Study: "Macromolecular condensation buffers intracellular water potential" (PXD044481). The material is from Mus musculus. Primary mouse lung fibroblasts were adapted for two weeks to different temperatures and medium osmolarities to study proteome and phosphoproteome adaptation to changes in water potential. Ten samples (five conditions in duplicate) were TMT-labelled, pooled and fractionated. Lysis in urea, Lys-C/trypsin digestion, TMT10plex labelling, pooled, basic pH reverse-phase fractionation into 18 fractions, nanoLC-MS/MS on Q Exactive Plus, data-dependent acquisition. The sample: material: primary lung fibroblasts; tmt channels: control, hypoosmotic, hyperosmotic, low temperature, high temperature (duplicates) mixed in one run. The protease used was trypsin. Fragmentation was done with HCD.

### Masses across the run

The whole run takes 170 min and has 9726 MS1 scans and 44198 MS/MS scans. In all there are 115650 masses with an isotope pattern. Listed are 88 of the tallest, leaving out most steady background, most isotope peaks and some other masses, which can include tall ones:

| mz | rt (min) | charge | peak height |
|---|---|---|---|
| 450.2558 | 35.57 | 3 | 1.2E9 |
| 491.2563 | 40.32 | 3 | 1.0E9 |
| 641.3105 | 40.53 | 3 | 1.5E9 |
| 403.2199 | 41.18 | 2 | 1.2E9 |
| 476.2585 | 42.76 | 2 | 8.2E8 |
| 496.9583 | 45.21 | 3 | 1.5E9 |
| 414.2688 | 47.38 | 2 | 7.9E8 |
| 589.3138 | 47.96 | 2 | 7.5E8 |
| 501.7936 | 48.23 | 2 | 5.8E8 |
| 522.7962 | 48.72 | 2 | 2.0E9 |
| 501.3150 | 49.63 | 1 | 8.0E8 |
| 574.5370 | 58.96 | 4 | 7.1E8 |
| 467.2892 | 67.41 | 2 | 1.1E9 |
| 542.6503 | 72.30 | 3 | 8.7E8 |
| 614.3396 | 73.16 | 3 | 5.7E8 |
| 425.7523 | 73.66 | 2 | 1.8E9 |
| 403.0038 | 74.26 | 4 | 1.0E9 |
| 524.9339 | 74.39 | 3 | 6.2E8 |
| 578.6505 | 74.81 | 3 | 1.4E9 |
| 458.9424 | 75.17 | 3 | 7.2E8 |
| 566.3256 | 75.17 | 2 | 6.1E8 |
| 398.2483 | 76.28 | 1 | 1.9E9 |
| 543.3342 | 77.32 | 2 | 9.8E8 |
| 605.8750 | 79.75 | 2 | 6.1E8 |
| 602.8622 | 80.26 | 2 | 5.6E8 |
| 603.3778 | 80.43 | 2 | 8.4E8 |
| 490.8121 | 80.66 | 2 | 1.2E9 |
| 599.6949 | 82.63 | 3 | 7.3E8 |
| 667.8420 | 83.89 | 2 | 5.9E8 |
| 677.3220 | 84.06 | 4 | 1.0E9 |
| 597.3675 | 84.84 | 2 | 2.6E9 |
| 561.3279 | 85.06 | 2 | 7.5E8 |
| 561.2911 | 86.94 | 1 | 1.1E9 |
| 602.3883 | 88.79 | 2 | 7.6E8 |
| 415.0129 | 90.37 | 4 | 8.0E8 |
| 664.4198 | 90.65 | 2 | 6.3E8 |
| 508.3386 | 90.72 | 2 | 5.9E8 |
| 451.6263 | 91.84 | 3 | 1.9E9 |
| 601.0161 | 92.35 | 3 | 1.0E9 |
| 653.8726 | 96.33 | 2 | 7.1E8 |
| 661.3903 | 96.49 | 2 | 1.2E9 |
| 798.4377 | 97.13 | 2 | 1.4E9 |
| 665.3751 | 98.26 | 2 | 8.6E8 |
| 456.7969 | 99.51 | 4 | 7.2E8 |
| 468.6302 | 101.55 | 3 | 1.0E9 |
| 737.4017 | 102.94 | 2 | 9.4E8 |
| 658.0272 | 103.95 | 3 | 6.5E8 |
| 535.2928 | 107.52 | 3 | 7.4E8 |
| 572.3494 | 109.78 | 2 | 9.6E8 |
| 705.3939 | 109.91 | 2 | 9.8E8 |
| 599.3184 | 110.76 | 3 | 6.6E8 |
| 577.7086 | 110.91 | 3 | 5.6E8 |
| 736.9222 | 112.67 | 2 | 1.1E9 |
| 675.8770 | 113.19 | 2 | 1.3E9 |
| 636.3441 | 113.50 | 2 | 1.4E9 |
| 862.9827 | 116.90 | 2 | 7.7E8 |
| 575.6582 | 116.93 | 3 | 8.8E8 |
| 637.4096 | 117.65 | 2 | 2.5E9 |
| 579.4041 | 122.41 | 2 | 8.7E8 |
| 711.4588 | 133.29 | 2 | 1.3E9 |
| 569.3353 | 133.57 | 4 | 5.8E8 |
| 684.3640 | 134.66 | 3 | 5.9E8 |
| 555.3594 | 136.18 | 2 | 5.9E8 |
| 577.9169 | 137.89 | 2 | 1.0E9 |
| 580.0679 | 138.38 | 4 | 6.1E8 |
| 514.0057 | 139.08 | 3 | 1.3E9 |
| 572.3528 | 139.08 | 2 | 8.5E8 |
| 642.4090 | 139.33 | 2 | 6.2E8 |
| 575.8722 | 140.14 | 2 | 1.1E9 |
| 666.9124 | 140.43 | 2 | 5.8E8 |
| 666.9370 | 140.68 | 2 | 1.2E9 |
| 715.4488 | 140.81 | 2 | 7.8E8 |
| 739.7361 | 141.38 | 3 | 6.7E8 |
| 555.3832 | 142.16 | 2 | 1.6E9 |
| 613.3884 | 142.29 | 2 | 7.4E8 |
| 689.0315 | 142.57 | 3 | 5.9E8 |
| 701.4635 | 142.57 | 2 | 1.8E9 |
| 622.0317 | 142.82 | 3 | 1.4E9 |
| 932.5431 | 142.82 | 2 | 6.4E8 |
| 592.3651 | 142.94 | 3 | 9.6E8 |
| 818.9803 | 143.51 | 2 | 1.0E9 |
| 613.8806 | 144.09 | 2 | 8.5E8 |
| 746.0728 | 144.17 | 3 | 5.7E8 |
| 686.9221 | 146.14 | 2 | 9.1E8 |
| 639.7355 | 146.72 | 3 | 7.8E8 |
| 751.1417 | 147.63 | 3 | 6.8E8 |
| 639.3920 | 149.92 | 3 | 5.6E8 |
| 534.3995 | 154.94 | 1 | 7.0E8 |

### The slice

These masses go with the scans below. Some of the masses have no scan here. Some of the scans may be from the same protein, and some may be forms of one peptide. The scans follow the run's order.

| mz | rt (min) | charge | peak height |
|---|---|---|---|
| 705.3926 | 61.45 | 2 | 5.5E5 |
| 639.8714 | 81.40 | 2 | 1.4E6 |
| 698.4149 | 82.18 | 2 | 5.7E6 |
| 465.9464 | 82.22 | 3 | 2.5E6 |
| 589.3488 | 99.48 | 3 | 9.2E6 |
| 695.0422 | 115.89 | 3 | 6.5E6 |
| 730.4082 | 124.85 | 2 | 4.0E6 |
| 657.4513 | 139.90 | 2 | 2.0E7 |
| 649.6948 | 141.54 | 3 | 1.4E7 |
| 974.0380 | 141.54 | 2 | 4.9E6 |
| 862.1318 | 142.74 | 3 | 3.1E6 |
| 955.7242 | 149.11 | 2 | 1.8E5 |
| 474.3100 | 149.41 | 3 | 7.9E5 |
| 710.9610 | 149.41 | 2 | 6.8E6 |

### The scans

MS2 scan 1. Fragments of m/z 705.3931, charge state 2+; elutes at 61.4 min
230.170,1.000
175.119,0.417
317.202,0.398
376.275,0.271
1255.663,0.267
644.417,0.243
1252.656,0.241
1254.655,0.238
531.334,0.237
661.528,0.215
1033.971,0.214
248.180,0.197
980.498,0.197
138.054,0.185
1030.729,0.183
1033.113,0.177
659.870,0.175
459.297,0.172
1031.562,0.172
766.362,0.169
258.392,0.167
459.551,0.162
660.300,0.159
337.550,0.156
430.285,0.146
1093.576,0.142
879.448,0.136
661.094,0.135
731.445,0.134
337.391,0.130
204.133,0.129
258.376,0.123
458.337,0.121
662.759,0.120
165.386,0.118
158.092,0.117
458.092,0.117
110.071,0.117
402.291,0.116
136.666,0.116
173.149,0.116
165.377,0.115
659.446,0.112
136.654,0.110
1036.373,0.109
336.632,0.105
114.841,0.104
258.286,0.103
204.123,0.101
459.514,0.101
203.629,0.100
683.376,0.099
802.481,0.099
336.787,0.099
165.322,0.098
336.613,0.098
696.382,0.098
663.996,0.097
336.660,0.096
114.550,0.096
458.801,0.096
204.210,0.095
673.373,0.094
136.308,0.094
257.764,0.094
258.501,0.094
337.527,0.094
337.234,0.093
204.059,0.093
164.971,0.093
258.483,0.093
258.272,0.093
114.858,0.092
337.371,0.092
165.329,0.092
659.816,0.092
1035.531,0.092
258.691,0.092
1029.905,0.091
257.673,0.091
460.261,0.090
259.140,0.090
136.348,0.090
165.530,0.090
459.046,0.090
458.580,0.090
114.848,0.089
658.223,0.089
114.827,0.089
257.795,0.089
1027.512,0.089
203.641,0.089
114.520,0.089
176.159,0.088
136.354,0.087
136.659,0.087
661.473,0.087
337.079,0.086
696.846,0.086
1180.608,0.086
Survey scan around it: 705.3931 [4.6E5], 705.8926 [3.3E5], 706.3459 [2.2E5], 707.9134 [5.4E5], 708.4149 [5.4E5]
Peak identities: tag ion = 230.170; y1 = 175.119; b1 = 317.202; b4 = 644.417; b3 = 531.334; y10 = 980.498; y8 = 766.362; b2 = 430.285; y11 = 1093.576; y9 = 879.448; b5 = 731.445; y1-NH3 = 158.092; a2 = 402.291; b6 = 802.481; parent-H2O 2+ = 696.382; y2-NH3 = 259.140
First choice: (+229.16)-SLTISASGSTTR (99%)
From: DmX-like protein 1 (Dmxl1, Q6PNC0)

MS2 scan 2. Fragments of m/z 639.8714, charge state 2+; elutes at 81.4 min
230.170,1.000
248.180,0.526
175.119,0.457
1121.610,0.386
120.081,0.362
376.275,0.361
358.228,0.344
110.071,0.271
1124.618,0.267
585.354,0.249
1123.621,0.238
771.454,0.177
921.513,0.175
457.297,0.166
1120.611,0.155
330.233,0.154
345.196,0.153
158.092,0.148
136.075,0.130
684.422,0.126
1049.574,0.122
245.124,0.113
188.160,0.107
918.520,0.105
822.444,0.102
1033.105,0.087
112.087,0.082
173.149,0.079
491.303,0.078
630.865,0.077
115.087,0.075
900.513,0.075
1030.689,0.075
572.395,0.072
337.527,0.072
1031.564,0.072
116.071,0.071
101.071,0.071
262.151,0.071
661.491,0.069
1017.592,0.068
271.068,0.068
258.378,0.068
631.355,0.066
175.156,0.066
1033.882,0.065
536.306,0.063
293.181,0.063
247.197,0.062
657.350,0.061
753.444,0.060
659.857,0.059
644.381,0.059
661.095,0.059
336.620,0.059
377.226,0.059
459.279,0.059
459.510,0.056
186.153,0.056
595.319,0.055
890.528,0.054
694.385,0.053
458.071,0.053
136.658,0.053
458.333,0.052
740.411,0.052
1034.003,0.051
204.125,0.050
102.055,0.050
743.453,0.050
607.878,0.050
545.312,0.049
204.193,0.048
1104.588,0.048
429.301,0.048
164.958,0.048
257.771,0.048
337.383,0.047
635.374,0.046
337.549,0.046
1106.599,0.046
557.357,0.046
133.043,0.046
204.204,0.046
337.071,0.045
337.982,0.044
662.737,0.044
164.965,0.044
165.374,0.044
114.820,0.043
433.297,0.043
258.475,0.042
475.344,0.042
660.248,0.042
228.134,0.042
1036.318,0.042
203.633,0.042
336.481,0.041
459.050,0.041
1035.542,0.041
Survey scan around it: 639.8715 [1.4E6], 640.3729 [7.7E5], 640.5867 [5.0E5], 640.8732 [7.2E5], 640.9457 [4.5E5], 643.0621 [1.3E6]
Peak identities: tag ion = 230.170; y1 = 175.119; F immonium = 120.081; b1 = 358.228; b3 = 585.354; b5 = 771.454; y8 = 921.513; b2 = 457.297; a1 = 330.233; y1-NH3 = 158.092; b4 = 684.422; y2-NH3 = 245.124; b6 = 918.520; y7 = 822.444; R-NH3 immonium = 112.087; parent-H2O 2+ = 630.865; b6-H2O = 900.513; Q immonium = 101.071; y2 = 262.151; b7 = 1017.592; parent-NH3 2+ = 631.355; b5-H2O = 753.444; y5 = 595.319; a6 = 890.528; y6 = 694.385; a2 = 429.301; a3 = 557.357
First choice: (+229.16)-QVQVSFVSR (99%)
From: DmX-like protein 1 (Dmxl1, Q6PNC0)

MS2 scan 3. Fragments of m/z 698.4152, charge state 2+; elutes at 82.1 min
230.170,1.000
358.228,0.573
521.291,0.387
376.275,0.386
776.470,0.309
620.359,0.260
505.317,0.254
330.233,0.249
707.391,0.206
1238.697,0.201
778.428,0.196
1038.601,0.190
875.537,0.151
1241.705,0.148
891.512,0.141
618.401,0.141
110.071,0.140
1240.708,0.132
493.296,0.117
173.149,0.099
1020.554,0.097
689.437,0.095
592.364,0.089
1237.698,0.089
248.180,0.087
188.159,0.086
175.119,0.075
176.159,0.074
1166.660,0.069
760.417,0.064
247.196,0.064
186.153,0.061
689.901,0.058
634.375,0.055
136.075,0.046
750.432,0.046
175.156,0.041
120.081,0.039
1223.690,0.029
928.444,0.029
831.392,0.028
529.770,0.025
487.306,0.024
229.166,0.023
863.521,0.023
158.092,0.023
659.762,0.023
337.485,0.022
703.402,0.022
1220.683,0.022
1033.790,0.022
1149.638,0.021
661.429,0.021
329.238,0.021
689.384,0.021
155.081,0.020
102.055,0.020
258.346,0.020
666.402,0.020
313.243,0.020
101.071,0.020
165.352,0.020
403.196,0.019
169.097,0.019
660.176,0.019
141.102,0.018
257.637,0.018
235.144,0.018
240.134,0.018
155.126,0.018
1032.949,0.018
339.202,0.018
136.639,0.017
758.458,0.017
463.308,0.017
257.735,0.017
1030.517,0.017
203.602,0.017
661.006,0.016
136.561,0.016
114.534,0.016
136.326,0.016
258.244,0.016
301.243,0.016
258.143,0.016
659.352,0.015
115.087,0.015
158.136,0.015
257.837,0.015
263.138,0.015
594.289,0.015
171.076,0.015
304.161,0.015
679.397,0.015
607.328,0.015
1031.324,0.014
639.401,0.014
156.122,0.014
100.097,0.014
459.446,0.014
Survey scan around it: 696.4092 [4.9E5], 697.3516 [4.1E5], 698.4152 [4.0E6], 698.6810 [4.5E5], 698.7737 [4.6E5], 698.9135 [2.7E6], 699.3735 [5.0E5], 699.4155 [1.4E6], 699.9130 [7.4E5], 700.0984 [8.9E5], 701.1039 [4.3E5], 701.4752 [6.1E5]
Peak identities: tag ion = 230.170; b1 = 358.228; b2 = 521.291; y1 = 376.275; y5 = 776.470; b3 = 620.359; y2 = 505.317; a1 = 330.233; b4 = 707.391; b5 = 778.428; y7 = 1038.601; y6 = 875.537; b6 = 891.512; y3 = 618.401; a2 = 493.296; b7 = 1020.554; y4 = 689.437; a3 = 592.364; b5-H2O = 760.417; parent-NH3 2+ = 689.901; Y immonium = 136.075; a5 = 750.432; y2-H2O = 487.306; a6 = 863.521; b4-H2O = 689.384; E immonium = 102.055; Q immonium = 101.071; internal YV-CO = 235.144; internal VSA-H2O = 240.134; y5-H2O = 758.458; internal VSA = 258.143; internal YV = 263.138; a4 = 679.397
First choice: (+229.16)-QYVSAIEK(+229.16) (99%)
From: Coiled-coil domain-containing protein 91 (Ccdc91, Q9D8L5)

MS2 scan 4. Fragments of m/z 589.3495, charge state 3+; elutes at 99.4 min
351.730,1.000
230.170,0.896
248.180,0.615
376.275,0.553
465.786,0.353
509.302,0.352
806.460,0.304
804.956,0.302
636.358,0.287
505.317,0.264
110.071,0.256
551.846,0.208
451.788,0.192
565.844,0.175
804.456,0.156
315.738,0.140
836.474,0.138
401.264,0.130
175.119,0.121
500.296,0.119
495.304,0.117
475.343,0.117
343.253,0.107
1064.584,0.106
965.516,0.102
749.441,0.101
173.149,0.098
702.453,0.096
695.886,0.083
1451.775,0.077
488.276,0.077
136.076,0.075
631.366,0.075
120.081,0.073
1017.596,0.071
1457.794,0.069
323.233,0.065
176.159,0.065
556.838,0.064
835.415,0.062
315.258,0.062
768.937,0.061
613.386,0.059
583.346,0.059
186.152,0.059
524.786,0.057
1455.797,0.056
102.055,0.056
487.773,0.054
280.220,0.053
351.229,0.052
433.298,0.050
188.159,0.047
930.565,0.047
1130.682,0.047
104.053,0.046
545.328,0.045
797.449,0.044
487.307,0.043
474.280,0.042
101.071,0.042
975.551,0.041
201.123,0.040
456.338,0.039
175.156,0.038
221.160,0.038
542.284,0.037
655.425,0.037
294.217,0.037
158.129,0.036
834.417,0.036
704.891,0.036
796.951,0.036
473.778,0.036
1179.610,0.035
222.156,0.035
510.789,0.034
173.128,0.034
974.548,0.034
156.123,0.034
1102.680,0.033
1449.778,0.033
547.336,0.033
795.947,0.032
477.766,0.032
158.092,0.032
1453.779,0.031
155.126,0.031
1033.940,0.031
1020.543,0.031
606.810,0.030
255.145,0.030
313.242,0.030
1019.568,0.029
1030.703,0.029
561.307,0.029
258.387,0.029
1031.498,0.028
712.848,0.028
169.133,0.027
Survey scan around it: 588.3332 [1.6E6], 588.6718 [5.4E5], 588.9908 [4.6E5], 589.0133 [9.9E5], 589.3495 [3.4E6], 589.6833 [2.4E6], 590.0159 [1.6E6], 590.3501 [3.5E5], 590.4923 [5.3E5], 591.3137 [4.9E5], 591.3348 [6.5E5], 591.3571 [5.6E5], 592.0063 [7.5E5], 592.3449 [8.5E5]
Peak identities: b2 2+ = 351.730; tag ion = 230.170; y1 = 376.275; b4 2+ = 465.786; b5 2+ = 509.302; y3 = 636.358; y2 = 505.317; b6 2+ = 565.844; y5 = 836.474; b3 2+ = 401.264; b5-H2O 2+ = 500.296; y7 = 1064.584; y6 = 965.516; y4 = 749.441; b2 = 702.453; b8 2+ = 695.886; b7 2+ = 631.366; b5 = 1017.596; b6-H2O 2+ = 556.838; parent-H2O 3+ = 583.346; E immonium = 102.055; b4 = 930.565; b6 = 1130.682; M immonium = 104.053; y2-H2O = 487.307; internal SL = 201.123; b1 2+ = 294.217; y8 = 1179.610; internal SL-CO = 173.128; a6 = 1102.680
First choice: (+229.16)-K(+229.16)DVESLMEK(+229.16) (99%)
From: Coiled-coil domain-containing protein 91 (Ccdc91, Q9D8L5)

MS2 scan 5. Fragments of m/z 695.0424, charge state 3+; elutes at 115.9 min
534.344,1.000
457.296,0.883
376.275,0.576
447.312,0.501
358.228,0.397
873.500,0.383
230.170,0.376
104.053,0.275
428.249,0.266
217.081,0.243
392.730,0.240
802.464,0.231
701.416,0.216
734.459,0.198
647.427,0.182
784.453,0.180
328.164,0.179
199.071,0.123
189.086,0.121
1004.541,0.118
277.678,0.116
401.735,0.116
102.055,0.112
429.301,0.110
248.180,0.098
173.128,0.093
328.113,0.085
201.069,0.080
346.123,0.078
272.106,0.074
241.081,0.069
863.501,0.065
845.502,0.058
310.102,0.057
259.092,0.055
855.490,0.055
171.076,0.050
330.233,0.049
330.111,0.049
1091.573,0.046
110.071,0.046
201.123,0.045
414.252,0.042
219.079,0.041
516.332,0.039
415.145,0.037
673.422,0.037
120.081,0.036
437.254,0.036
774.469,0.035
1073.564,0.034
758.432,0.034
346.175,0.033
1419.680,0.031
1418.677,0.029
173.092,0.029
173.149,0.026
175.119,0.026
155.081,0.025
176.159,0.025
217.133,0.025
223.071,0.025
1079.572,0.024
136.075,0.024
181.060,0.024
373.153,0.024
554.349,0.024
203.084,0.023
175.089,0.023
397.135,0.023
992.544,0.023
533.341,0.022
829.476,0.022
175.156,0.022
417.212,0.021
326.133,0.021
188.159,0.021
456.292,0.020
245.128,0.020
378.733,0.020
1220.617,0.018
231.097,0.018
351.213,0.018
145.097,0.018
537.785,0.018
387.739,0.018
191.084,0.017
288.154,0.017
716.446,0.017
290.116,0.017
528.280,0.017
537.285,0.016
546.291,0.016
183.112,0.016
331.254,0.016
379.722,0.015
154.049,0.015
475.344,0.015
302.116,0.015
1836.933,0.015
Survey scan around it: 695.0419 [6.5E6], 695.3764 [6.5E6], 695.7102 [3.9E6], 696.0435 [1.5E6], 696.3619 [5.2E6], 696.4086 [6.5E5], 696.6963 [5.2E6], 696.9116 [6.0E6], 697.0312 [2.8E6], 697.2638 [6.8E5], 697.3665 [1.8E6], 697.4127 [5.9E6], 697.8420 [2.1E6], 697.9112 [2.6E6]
Peak identities: y3 = 534.344; b2 = 457.296; y1 = 376.275; y2 = 447.312; b1 = 358.228; b6 = 873.500; tag ion = 230.170; M immonium = 104.053; internal SE = 217.081; b5 = 802.464; b4 = 701.416; y5 = 734.459; y4 = 647.427; b5-H2O = 784.453; internal PFT-H2O = 328.164; internal SE-H2O = 199.071; internal SE-CO = 189.086; b7 = 1004.541; E immonium = 102.055; a2 = 429.301; internal SI-CO = 173.128; internal SEE-H2O = 328.113; internal MS-H2O = 201.069; internal SEE = 346.123; internal AMS-H2O = 272.106; internal EE-H2O = 241.081; y6 = 863.501; a6 = 845.502; internal EE = 259.092; b6-H2O = 855.490; a1 = 330.233; b8 = 1091.573; internal SI = 201.123; internal MS = 219.079; y3-H2O = 516.332; a4 = 673.422; F immonium = 120.081; a5 = 774.469; b8-H2O = 1073.564; internal PFT = 346.175; b11-H2O M+1 = 1419.680; b11-H2O = 1418.677; internal TA = 173.092; internal TA-H2O = 155.081; internal PF-CO = 217.133; y8 = 1079.572; b3 = 554.349; internal AM = 203.084; internal AM-CO = 175.089; y7 = 992.544; internal PFTA = 417.212; internal PF = 245.128; b9 = 1220.617; internal EE-CO = 231.097; internal TA-CO = 145.097; internal MS-CO = 191.084; internal SIS = 288.154; y5-H2O = 716.446; internal AMS = 290.116; internal SI-H2O = 183.112
First choice: (+229.16)-QVPFTAMSEESISAK(+229.16) (99%)
From: DNA mismatch repair protein Msh2 (Msh2, P43247)

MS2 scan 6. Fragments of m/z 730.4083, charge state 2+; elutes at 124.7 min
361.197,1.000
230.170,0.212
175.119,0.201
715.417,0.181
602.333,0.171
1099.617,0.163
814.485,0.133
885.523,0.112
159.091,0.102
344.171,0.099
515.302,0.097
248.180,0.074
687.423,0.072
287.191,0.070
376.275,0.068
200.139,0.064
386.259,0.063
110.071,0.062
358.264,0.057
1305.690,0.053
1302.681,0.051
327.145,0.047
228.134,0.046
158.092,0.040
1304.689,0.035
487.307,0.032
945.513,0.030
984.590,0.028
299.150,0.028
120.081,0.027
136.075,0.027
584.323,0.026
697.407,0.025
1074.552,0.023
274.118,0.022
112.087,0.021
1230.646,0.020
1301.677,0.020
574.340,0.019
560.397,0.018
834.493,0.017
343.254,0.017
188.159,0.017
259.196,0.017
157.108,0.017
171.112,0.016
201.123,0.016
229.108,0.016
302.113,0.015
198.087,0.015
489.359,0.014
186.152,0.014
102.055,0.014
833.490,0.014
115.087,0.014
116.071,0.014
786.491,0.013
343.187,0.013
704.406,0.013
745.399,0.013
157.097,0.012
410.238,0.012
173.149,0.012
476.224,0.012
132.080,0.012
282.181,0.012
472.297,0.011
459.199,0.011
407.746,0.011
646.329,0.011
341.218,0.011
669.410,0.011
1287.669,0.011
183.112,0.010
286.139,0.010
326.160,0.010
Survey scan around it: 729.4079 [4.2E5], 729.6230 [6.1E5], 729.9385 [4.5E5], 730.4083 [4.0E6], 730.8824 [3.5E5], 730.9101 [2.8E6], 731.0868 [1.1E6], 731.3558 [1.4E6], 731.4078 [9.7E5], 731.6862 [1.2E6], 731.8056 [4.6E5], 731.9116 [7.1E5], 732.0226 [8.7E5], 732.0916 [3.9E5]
Peak identities: y2 = 361.197; tag ion = 230.170; y1 = 175.119; b5 = 715.417; b4 = 602.333; b9 = 1099.617; b6 = 814.485; b7 = 885.523; W immonium = 159.091; y2-NH3 = 344.171; b3 = 515.302; a5 = 687.423; b1 = 287.191; b2 = 386.259; a2 = 358.264; y1-NH3 = 158.092; a3 = 487.307; y8 = 945.513; b8 = 984.590; b4-H2O = 584.323; b5-H2O = 697.407; y9 = 1074.552; internal DW-CO = 274.118; R-NH3 immonium = 112.087; a4 = 574.340; a1 = 259.196; y1-H2O = 157.108; internal VA = 171.112; internal SI = 201.123; internal DW = 302.113; E immonium = 102.055; a6 = 786.491; y2-H2O = 343.187; y6 = 745.399; y3 = 476.224; y3-NH3 = 459.199; y5 = 646.329; internal SI-H2O = 183.112; internal AVD = 286.139
First choice: (+229.16)-GVESIVAVDWR (99%)
From: Eukaryotic translation initiation factor 2D (Eif2d, Q61211)

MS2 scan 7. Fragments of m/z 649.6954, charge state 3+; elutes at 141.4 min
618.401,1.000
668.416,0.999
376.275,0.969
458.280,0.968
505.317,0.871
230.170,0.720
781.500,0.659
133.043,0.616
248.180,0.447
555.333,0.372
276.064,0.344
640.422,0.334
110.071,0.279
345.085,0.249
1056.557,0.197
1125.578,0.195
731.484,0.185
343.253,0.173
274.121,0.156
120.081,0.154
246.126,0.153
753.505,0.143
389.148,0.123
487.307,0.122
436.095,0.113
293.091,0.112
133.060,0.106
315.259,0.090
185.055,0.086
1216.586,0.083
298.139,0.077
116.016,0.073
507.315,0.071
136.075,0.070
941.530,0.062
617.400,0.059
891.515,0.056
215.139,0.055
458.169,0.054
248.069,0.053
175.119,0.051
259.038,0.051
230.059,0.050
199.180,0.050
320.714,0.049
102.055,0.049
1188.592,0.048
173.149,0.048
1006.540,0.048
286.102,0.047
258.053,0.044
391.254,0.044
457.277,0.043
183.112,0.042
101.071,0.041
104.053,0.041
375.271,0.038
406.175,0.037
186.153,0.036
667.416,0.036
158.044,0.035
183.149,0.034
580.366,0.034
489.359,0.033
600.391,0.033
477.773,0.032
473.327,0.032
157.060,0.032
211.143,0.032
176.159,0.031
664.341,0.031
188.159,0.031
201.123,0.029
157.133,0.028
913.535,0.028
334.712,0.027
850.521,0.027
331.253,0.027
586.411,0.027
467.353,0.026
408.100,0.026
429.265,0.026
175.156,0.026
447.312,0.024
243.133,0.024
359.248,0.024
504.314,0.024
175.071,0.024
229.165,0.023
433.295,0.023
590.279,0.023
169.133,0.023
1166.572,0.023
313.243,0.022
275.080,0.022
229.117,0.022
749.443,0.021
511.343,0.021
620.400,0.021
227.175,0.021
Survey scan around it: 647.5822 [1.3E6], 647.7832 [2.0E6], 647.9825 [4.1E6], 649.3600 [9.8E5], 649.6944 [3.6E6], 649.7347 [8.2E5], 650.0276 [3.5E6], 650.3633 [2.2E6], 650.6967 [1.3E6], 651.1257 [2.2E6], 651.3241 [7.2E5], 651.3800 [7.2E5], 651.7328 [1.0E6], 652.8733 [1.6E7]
Peak identities: y3 = 618.401; b4 = 668.416; y1 = 376.275; b2 = 458.280; y2 = 505.317; tag ion = 230.170; b5 = 781.500; C(cam) immonium = 133.043; b3 = 555.333; internal C(+57.02)D = 276.064; a4 = 640.422; b7 = 1056.557; y4 = 731.484; b1 = 343.253; internal LC(+57.02) = 274.121; internal LC(+57.02)-CO = 246.126; a5 = 753.505; internal LC(+57.02)D = 389.148; y2-H2O = 487.307; internal C(+57.02)DC(+57.02) = 436.095; a1 = 315.259; b8 = 1216.586; b6 = 941.530; y5 = 891.515; internal LE-CO = 215.139; internal C(+57.02)D-CO = 248.069; internal IL-CO = 199.180; E immonium = 102.055; a8 = 1188.592; y6 = 1006.540; internal PI-CO = 183.149; y3-H2O = 600.391; internal PI = 211.143; a6 = 913.535; internal LE = 243.133; y1-NH3 = 359.248; y7 = 1166.572; internal IL = 227.175
First choice: (+229.16)-LDPILC(+57.02)DC(+57.02)ILEK(+229.16) (99%)
From: Eukaryotic translation initiation factor 2D (Eif2d, Q61211)

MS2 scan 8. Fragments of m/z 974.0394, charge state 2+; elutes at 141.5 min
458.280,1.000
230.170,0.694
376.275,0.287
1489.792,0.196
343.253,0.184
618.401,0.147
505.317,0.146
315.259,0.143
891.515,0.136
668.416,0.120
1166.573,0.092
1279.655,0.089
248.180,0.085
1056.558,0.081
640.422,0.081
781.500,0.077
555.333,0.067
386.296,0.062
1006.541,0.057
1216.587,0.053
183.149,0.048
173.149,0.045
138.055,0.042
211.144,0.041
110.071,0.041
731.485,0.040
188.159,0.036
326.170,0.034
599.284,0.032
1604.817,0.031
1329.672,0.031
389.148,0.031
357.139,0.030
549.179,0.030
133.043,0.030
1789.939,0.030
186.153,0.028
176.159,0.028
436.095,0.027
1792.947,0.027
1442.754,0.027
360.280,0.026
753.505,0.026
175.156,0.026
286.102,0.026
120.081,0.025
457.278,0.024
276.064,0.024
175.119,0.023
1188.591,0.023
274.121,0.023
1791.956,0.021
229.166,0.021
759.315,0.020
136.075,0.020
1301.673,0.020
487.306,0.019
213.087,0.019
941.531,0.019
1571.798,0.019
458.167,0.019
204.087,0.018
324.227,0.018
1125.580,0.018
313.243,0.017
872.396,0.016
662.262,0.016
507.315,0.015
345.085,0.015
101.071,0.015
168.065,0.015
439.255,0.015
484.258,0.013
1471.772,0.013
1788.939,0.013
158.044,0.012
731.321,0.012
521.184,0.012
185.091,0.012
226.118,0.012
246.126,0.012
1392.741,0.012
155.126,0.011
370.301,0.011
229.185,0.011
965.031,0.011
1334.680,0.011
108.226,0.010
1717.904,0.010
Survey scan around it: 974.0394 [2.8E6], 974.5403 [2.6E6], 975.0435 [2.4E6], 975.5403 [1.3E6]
The same neutral mass as scan 7, at another charge and at about the same time. Recurring here: that scan's b8, y1, y2, y3, y4, y5, y6 and y7.
Peak identities: b2 = 458.280; tag ion = 230.170; y1 = 376.275; y10 = 1489.792; b1 = 343.253; y3 = 618.401; y2 = 505.317; a1 = 315.259; y5 = 891.515; b4 = 668.416; y7 = 1166.573; y8 = 1279.655; b7 = 1056.558; a4 = 640.422; b5 = 781.500; b3 = 555.333; y6 = 1006.541; b8 = 1216.587; internal PI-CO = 183.149; internal PI = 211.144; y4 = 731.485; internal DPI = 326.170; internal PILC(+57.02)D = 599.284; y11 = 1604.817; b9 = 1329.672; internal LC(+57.02)D = 389.148; internal LC(+57.02)DC(+57.02) = 549.179; C(cam) immonium = 133.043; internal C(+57.02)DC(+57.02) = 436.095; b10 = 1442.754; a5 = 753.505; internal C(+57.02)D = 276.064; a8 = 1188.591; internal LC(+57.02) = 274.121; internal PILC(+57.02)DC(+57.02) = 759.315; a9 = 1301.673; y2-H2O = 487.306; internal DP = 213.087; b6 = 941.531; b11 = 1571.798; internal PIL = 324.227; internal DPIL = 439.255; internal PILC(+57.02) = 484.258; y10-H2O = 1471.772; internal DP-CO = 185.091; internal LC(+57.02)-CO = 246.126; y9 = 1392.741; parent-H2O 2+ = 965.031
First choice: (+229.16)-LDPILC(+57.02)DC(+57.02)ILEK(+229.16) (99%)
From: Eukaryotic translation initiation factor 2D (Eif2d, Q61211)

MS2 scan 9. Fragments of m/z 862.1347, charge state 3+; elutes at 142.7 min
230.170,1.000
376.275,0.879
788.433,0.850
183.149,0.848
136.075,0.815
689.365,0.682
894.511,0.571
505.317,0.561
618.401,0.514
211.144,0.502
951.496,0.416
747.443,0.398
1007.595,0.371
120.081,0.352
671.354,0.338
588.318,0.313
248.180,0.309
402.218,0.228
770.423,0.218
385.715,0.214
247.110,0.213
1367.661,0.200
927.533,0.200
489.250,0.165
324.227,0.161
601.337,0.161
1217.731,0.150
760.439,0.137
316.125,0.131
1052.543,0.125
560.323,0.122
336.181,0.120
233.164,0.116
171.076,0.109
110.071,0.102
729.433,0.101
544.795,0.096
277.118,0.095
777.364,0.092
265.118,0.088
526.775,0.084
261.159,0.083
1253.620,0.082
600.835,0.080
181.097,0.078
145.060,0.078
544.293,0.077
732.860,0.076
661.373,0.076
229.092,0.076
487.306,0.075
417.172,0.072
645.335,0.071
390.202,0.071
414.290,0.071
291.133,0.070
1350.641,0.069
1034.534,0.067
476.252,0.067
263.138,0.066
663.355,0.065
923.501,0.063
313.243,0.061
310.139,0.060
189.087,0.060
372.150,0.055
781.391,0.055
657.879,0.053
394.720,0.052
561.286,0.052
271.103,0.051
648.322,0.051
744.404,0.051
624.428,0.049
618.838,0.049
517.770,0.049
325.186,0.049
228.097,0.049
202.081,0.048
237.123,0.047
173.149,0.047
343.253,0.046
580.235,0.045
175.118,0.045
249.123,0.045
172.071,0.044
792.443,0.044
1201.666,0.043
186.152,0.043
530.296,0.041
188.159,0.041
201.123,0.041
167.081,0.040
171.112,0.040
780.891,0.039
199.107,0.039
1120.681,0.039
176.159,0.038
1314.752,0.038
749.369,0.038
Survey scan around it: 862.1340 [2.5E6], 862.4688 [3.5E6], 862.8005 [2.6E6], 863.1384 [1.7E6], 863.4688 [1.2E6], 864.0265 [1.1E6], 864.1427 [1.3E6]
Peak identities: tag ion = 230.170; y1 = 376.275; b6 = 788.433; internal PI-CO = 183.149; Y immonium = 136.075; b5 = 689.365; y5 = 894.511; y2 = 505.317; y3 = 618.401; internal PI = 211.144; b7 = 951.496; y4 = 747.443; y6 = 1007.595; F immonium = 120.081; b5-H2O = 671.354; b4 = 588.318; b2 = 402.218; b6-H2O = 770.423; b12 = 1367.661; b3 = 489.250; internal PIL = 324.227; y8 = 1217.731; a6 = 760.439; internal SGGN = 316.125; b8 = 1052.543; a4 = 560.323; internal LF-CO = 233.164; internal TS-H2O = 171.076; y4-H2O = 729.433; internal FE = 277.118; internal YT = 265.118; internal LF = 261.159; b11 = 1253.620; internal SG = 145.060; a5 = 661.373; internal GGN = 229.092; y2-H2O = 487.306; internal LFE = 390.202; b12-NH3 = 1350.641; b8-H2O = 1034.534; internal VY = 263.138; a7 = 923.501; internal TS = 189.087; y9-NH3 2+ = 657.879; internal NPI = 325.186; internal SGG = 202.081; internal YT-CO = 237.123; internal FE-CO = 249.123; internal GN = 172.071; internal VT = 201.123; y7 = 1120.681; y9-NH3 = 1314.752
First choice: (+229.16)-GDSVTVYTSGGNPILFELEK(+229.16) (99%)
From: Eukaryotic translation initiation factor 2D (Eif2d, Q61211)

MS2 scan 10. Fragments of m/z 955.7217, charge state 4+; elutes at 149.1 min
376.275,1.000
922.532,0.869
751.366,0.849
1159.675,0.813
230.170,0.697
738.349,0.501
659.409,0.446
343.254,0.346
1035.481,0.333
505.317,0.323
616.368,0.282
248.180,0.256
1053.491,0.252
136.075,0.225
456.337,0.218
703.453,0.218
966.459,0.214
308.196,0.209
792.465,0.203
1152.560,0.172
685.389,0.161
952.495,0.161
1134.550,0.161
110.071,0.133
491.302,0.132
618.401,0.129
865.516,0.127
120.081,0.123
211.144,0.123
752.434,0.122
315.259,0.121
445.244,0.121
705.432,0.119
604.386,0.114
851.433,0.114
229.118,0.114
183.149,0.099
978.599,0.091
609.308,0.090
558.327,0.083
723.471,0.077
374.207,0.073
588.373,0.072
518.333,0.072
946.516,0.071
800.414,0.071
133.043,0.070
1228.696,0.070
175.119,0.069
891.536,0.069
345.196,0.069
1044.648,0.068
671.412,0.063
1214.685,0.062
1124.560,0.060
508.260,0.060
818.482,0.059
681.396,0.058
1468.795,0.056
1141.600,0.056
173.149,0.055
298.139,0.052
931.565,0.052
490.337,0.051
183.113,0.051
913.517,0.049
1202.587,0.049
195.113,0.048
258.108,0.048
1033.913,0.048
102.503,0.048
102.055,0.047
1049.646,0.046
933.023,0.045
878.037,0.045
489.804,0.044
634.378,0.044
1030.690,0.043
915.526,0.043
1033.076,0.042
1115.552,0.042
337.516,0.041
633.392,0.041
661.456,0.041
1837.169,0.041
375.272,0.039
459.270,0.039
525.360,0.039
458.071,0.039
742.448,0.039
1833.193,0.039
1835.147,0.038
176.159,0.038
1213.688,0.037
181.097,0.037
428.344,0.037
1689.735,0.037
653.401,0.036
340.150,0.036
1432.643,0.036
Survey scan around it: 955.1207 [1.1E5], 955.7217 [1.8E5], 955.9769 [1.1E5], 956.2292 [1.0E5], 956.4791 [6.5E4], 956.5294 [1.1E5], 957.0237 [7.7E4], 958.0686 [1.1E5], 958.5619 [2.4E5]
Peak identities: y1 = 376.275; tag ion = 230.170; b4 = 738.349; b7-H2O = 1035.481; y2 = 505.317; b7 = 1053.491; Y immonium = 136.075; b6 = 966.459; internal PPL = 308.196; y5 = 792.465; b8 = 1152.560; y6 = 952.495; b8-H2O = 1134.550; y3 = 618.401; internal PLYA = 445.244; y4 = 705.432; b5 = 851.433; b3 = 609.308; internal PLYAL = 558.327; internal PLY = 374.207; internal PPLPL = 518.333; C(cam) immonium = 133.043; b1 = 345.196; internal PLYALL = 671.412; a8 = 1124.560; b2 = 508.260; internal PPLPLY = 681.396; y8 = 1202.587; internal AAD = 258.108; E immonium = 102.055; y7 = 1115.552; y13 = 1689.735; y10 = 1432.643
First choice: (+229.16)-DYTEIDSVPPLPLYALLAADDDSYC(+57.02)SSLEK(+229.16) picked at isotope +1 (90%)
From: DmX-like protein 1 (Dmxl1, Q6PNC0)

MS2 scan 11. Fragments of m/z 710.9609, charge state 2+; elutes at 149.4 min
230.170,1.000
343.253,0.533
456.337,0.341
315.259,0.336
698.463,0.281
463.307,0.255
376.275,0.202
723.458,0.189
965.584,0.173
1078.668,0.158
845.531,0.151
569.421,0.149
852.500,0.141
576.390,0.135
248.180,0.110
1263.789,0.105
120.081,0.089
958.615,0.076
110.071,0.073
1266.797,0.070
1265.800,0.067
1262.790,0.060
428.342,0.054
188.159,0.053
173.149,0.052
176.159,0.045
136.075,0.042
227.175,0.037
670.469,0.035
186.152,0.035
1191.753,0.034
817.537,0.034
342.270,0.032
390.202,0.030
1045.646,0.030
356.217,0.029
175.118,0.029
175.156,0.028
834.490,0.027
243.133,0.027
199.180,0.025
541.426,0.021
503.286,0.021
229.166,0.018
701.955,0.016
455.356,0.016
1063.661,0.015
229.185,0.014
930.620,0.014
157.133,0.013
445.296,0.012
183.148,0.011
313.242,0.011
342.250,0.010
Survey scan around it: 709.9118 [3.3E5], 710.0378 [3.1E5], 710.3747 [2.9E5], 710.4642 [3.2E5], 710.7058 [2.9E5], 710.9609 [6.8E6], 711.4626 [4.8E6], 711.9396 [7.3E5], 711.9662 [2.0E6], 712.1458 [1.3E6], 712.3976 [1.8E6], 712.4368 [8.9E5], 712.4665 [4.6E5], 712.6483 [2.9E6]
Peak identities: tag ion = 230.170; b1 = 343.253; b2 = 456.337; a1 = 315.259; b4 = 698.463; y2 = 463.307; y1 = 376.275; y4 = 723.458; y6 = 965.584; y7 = 1078.668; b5 = 845.531; b3 = 569.421; y5 = 852.500; y3 = 576.390; F immonium = 120.081; b6 = 958.615; a2 = 428.342; internal IL = 227.175; a4 = 670.469; a5 = 817.537; internal LEF = 390.202; b7 = 1045.646; internal ILE = 356.217; y5-H2O = 834.490; internal LE = 243.133; internal IL-CO = 199.180; a3 = 541.426; internal ILEF = 503.286; parent-H2O 2+ = 701.955; a6 = 930.620; y2-H2O = 445.296
First choice: (+229.16)-IILEFLSK(+229.16) (99%)
From: DNA mismatch repair protein Msh2 (Msh2, P43247)

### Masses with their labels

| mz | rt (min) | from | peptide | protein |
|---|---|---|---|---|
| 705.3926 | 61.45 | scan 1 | (+229.16)-SLTISASGSTTR | Dmxl1 |
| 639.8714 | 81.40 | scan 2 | (+229.16)-QVQVSFVSR | Dmxl1 |
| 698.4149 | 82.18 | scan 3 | (+229.16)-QYVSAIEK(+229.16) | Ccdc91 |
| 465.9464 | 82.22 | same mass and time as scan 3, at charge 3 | (+229.16)-QYVSAIEK(+229.16) | Ccdc91 |
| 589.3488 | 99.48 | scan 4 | (+229.16)-K(+229.16)DVESLMEK(+229.16) | Ccdc91 |
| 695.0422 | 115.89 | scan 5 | (+229.16)-QVPFTAMSEESISAK(+229.16) | Msh2 |
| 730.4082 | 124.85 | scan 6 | (+229.16)-GVESIVAVDWR | Eif2d |
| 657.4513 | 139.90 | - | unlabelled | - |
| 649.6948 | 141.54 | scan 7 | (+229.16)-LDPILC(+57.02)DC(+57.02)ILEK(+229.16) | Eif2d |
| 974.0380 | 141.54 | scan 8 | (+229.16)-LDPILC(+57.02)DC(+57.02)ILEK(+229.16) | Eif2d |
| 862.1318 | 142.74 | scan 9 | (+229.16)-GDSVTVYTSGGNPILFELEK(+229.16) | Eif2d |
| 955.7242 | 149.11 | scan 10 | (+229.16)-DYTEIDSVPPLPLYALLAADDDSYC(+57.02)SSLEK(+229.16) picked at isotope +1 | Dmxl1 |
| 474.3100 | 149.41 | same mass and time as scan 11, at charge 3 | (+229.16)-IILEFLSK(+229.16) | Msh2 |
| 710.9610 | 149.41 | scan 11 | (+229.16)-IILEFLSK(+229.16) | Msh2 |

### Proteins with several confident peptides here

- Scans 1, 2 and 10: 3 peptides of DmX-like protein 1 (Dmxl1, Q6PNC0). These scans cover residues 519-527, 1371-1382 and 1394-1423 of its 3013 residues.
- Scans 3 and 4: 2 peptides of Coiled-coil domain-containing protein 91 (Ccdc91, Q9D8L5). These scans cover residues 158-166 and 236-243 of its 442 residues.
- Scans 5 and 11: 2 peptides of DNA mismatch repair protein Msh2 (Msh2, P43247). These scans cover residues 883-890 and 893-907 of its 935 residues.
- Scans 6, 7, 8 and 9: 3 peptides of Eukaryotic translation initiation factor 2D (Eif2d, Q61211). These scans cover residues 58-77, 325-335 and 422-433 of its 570 residues.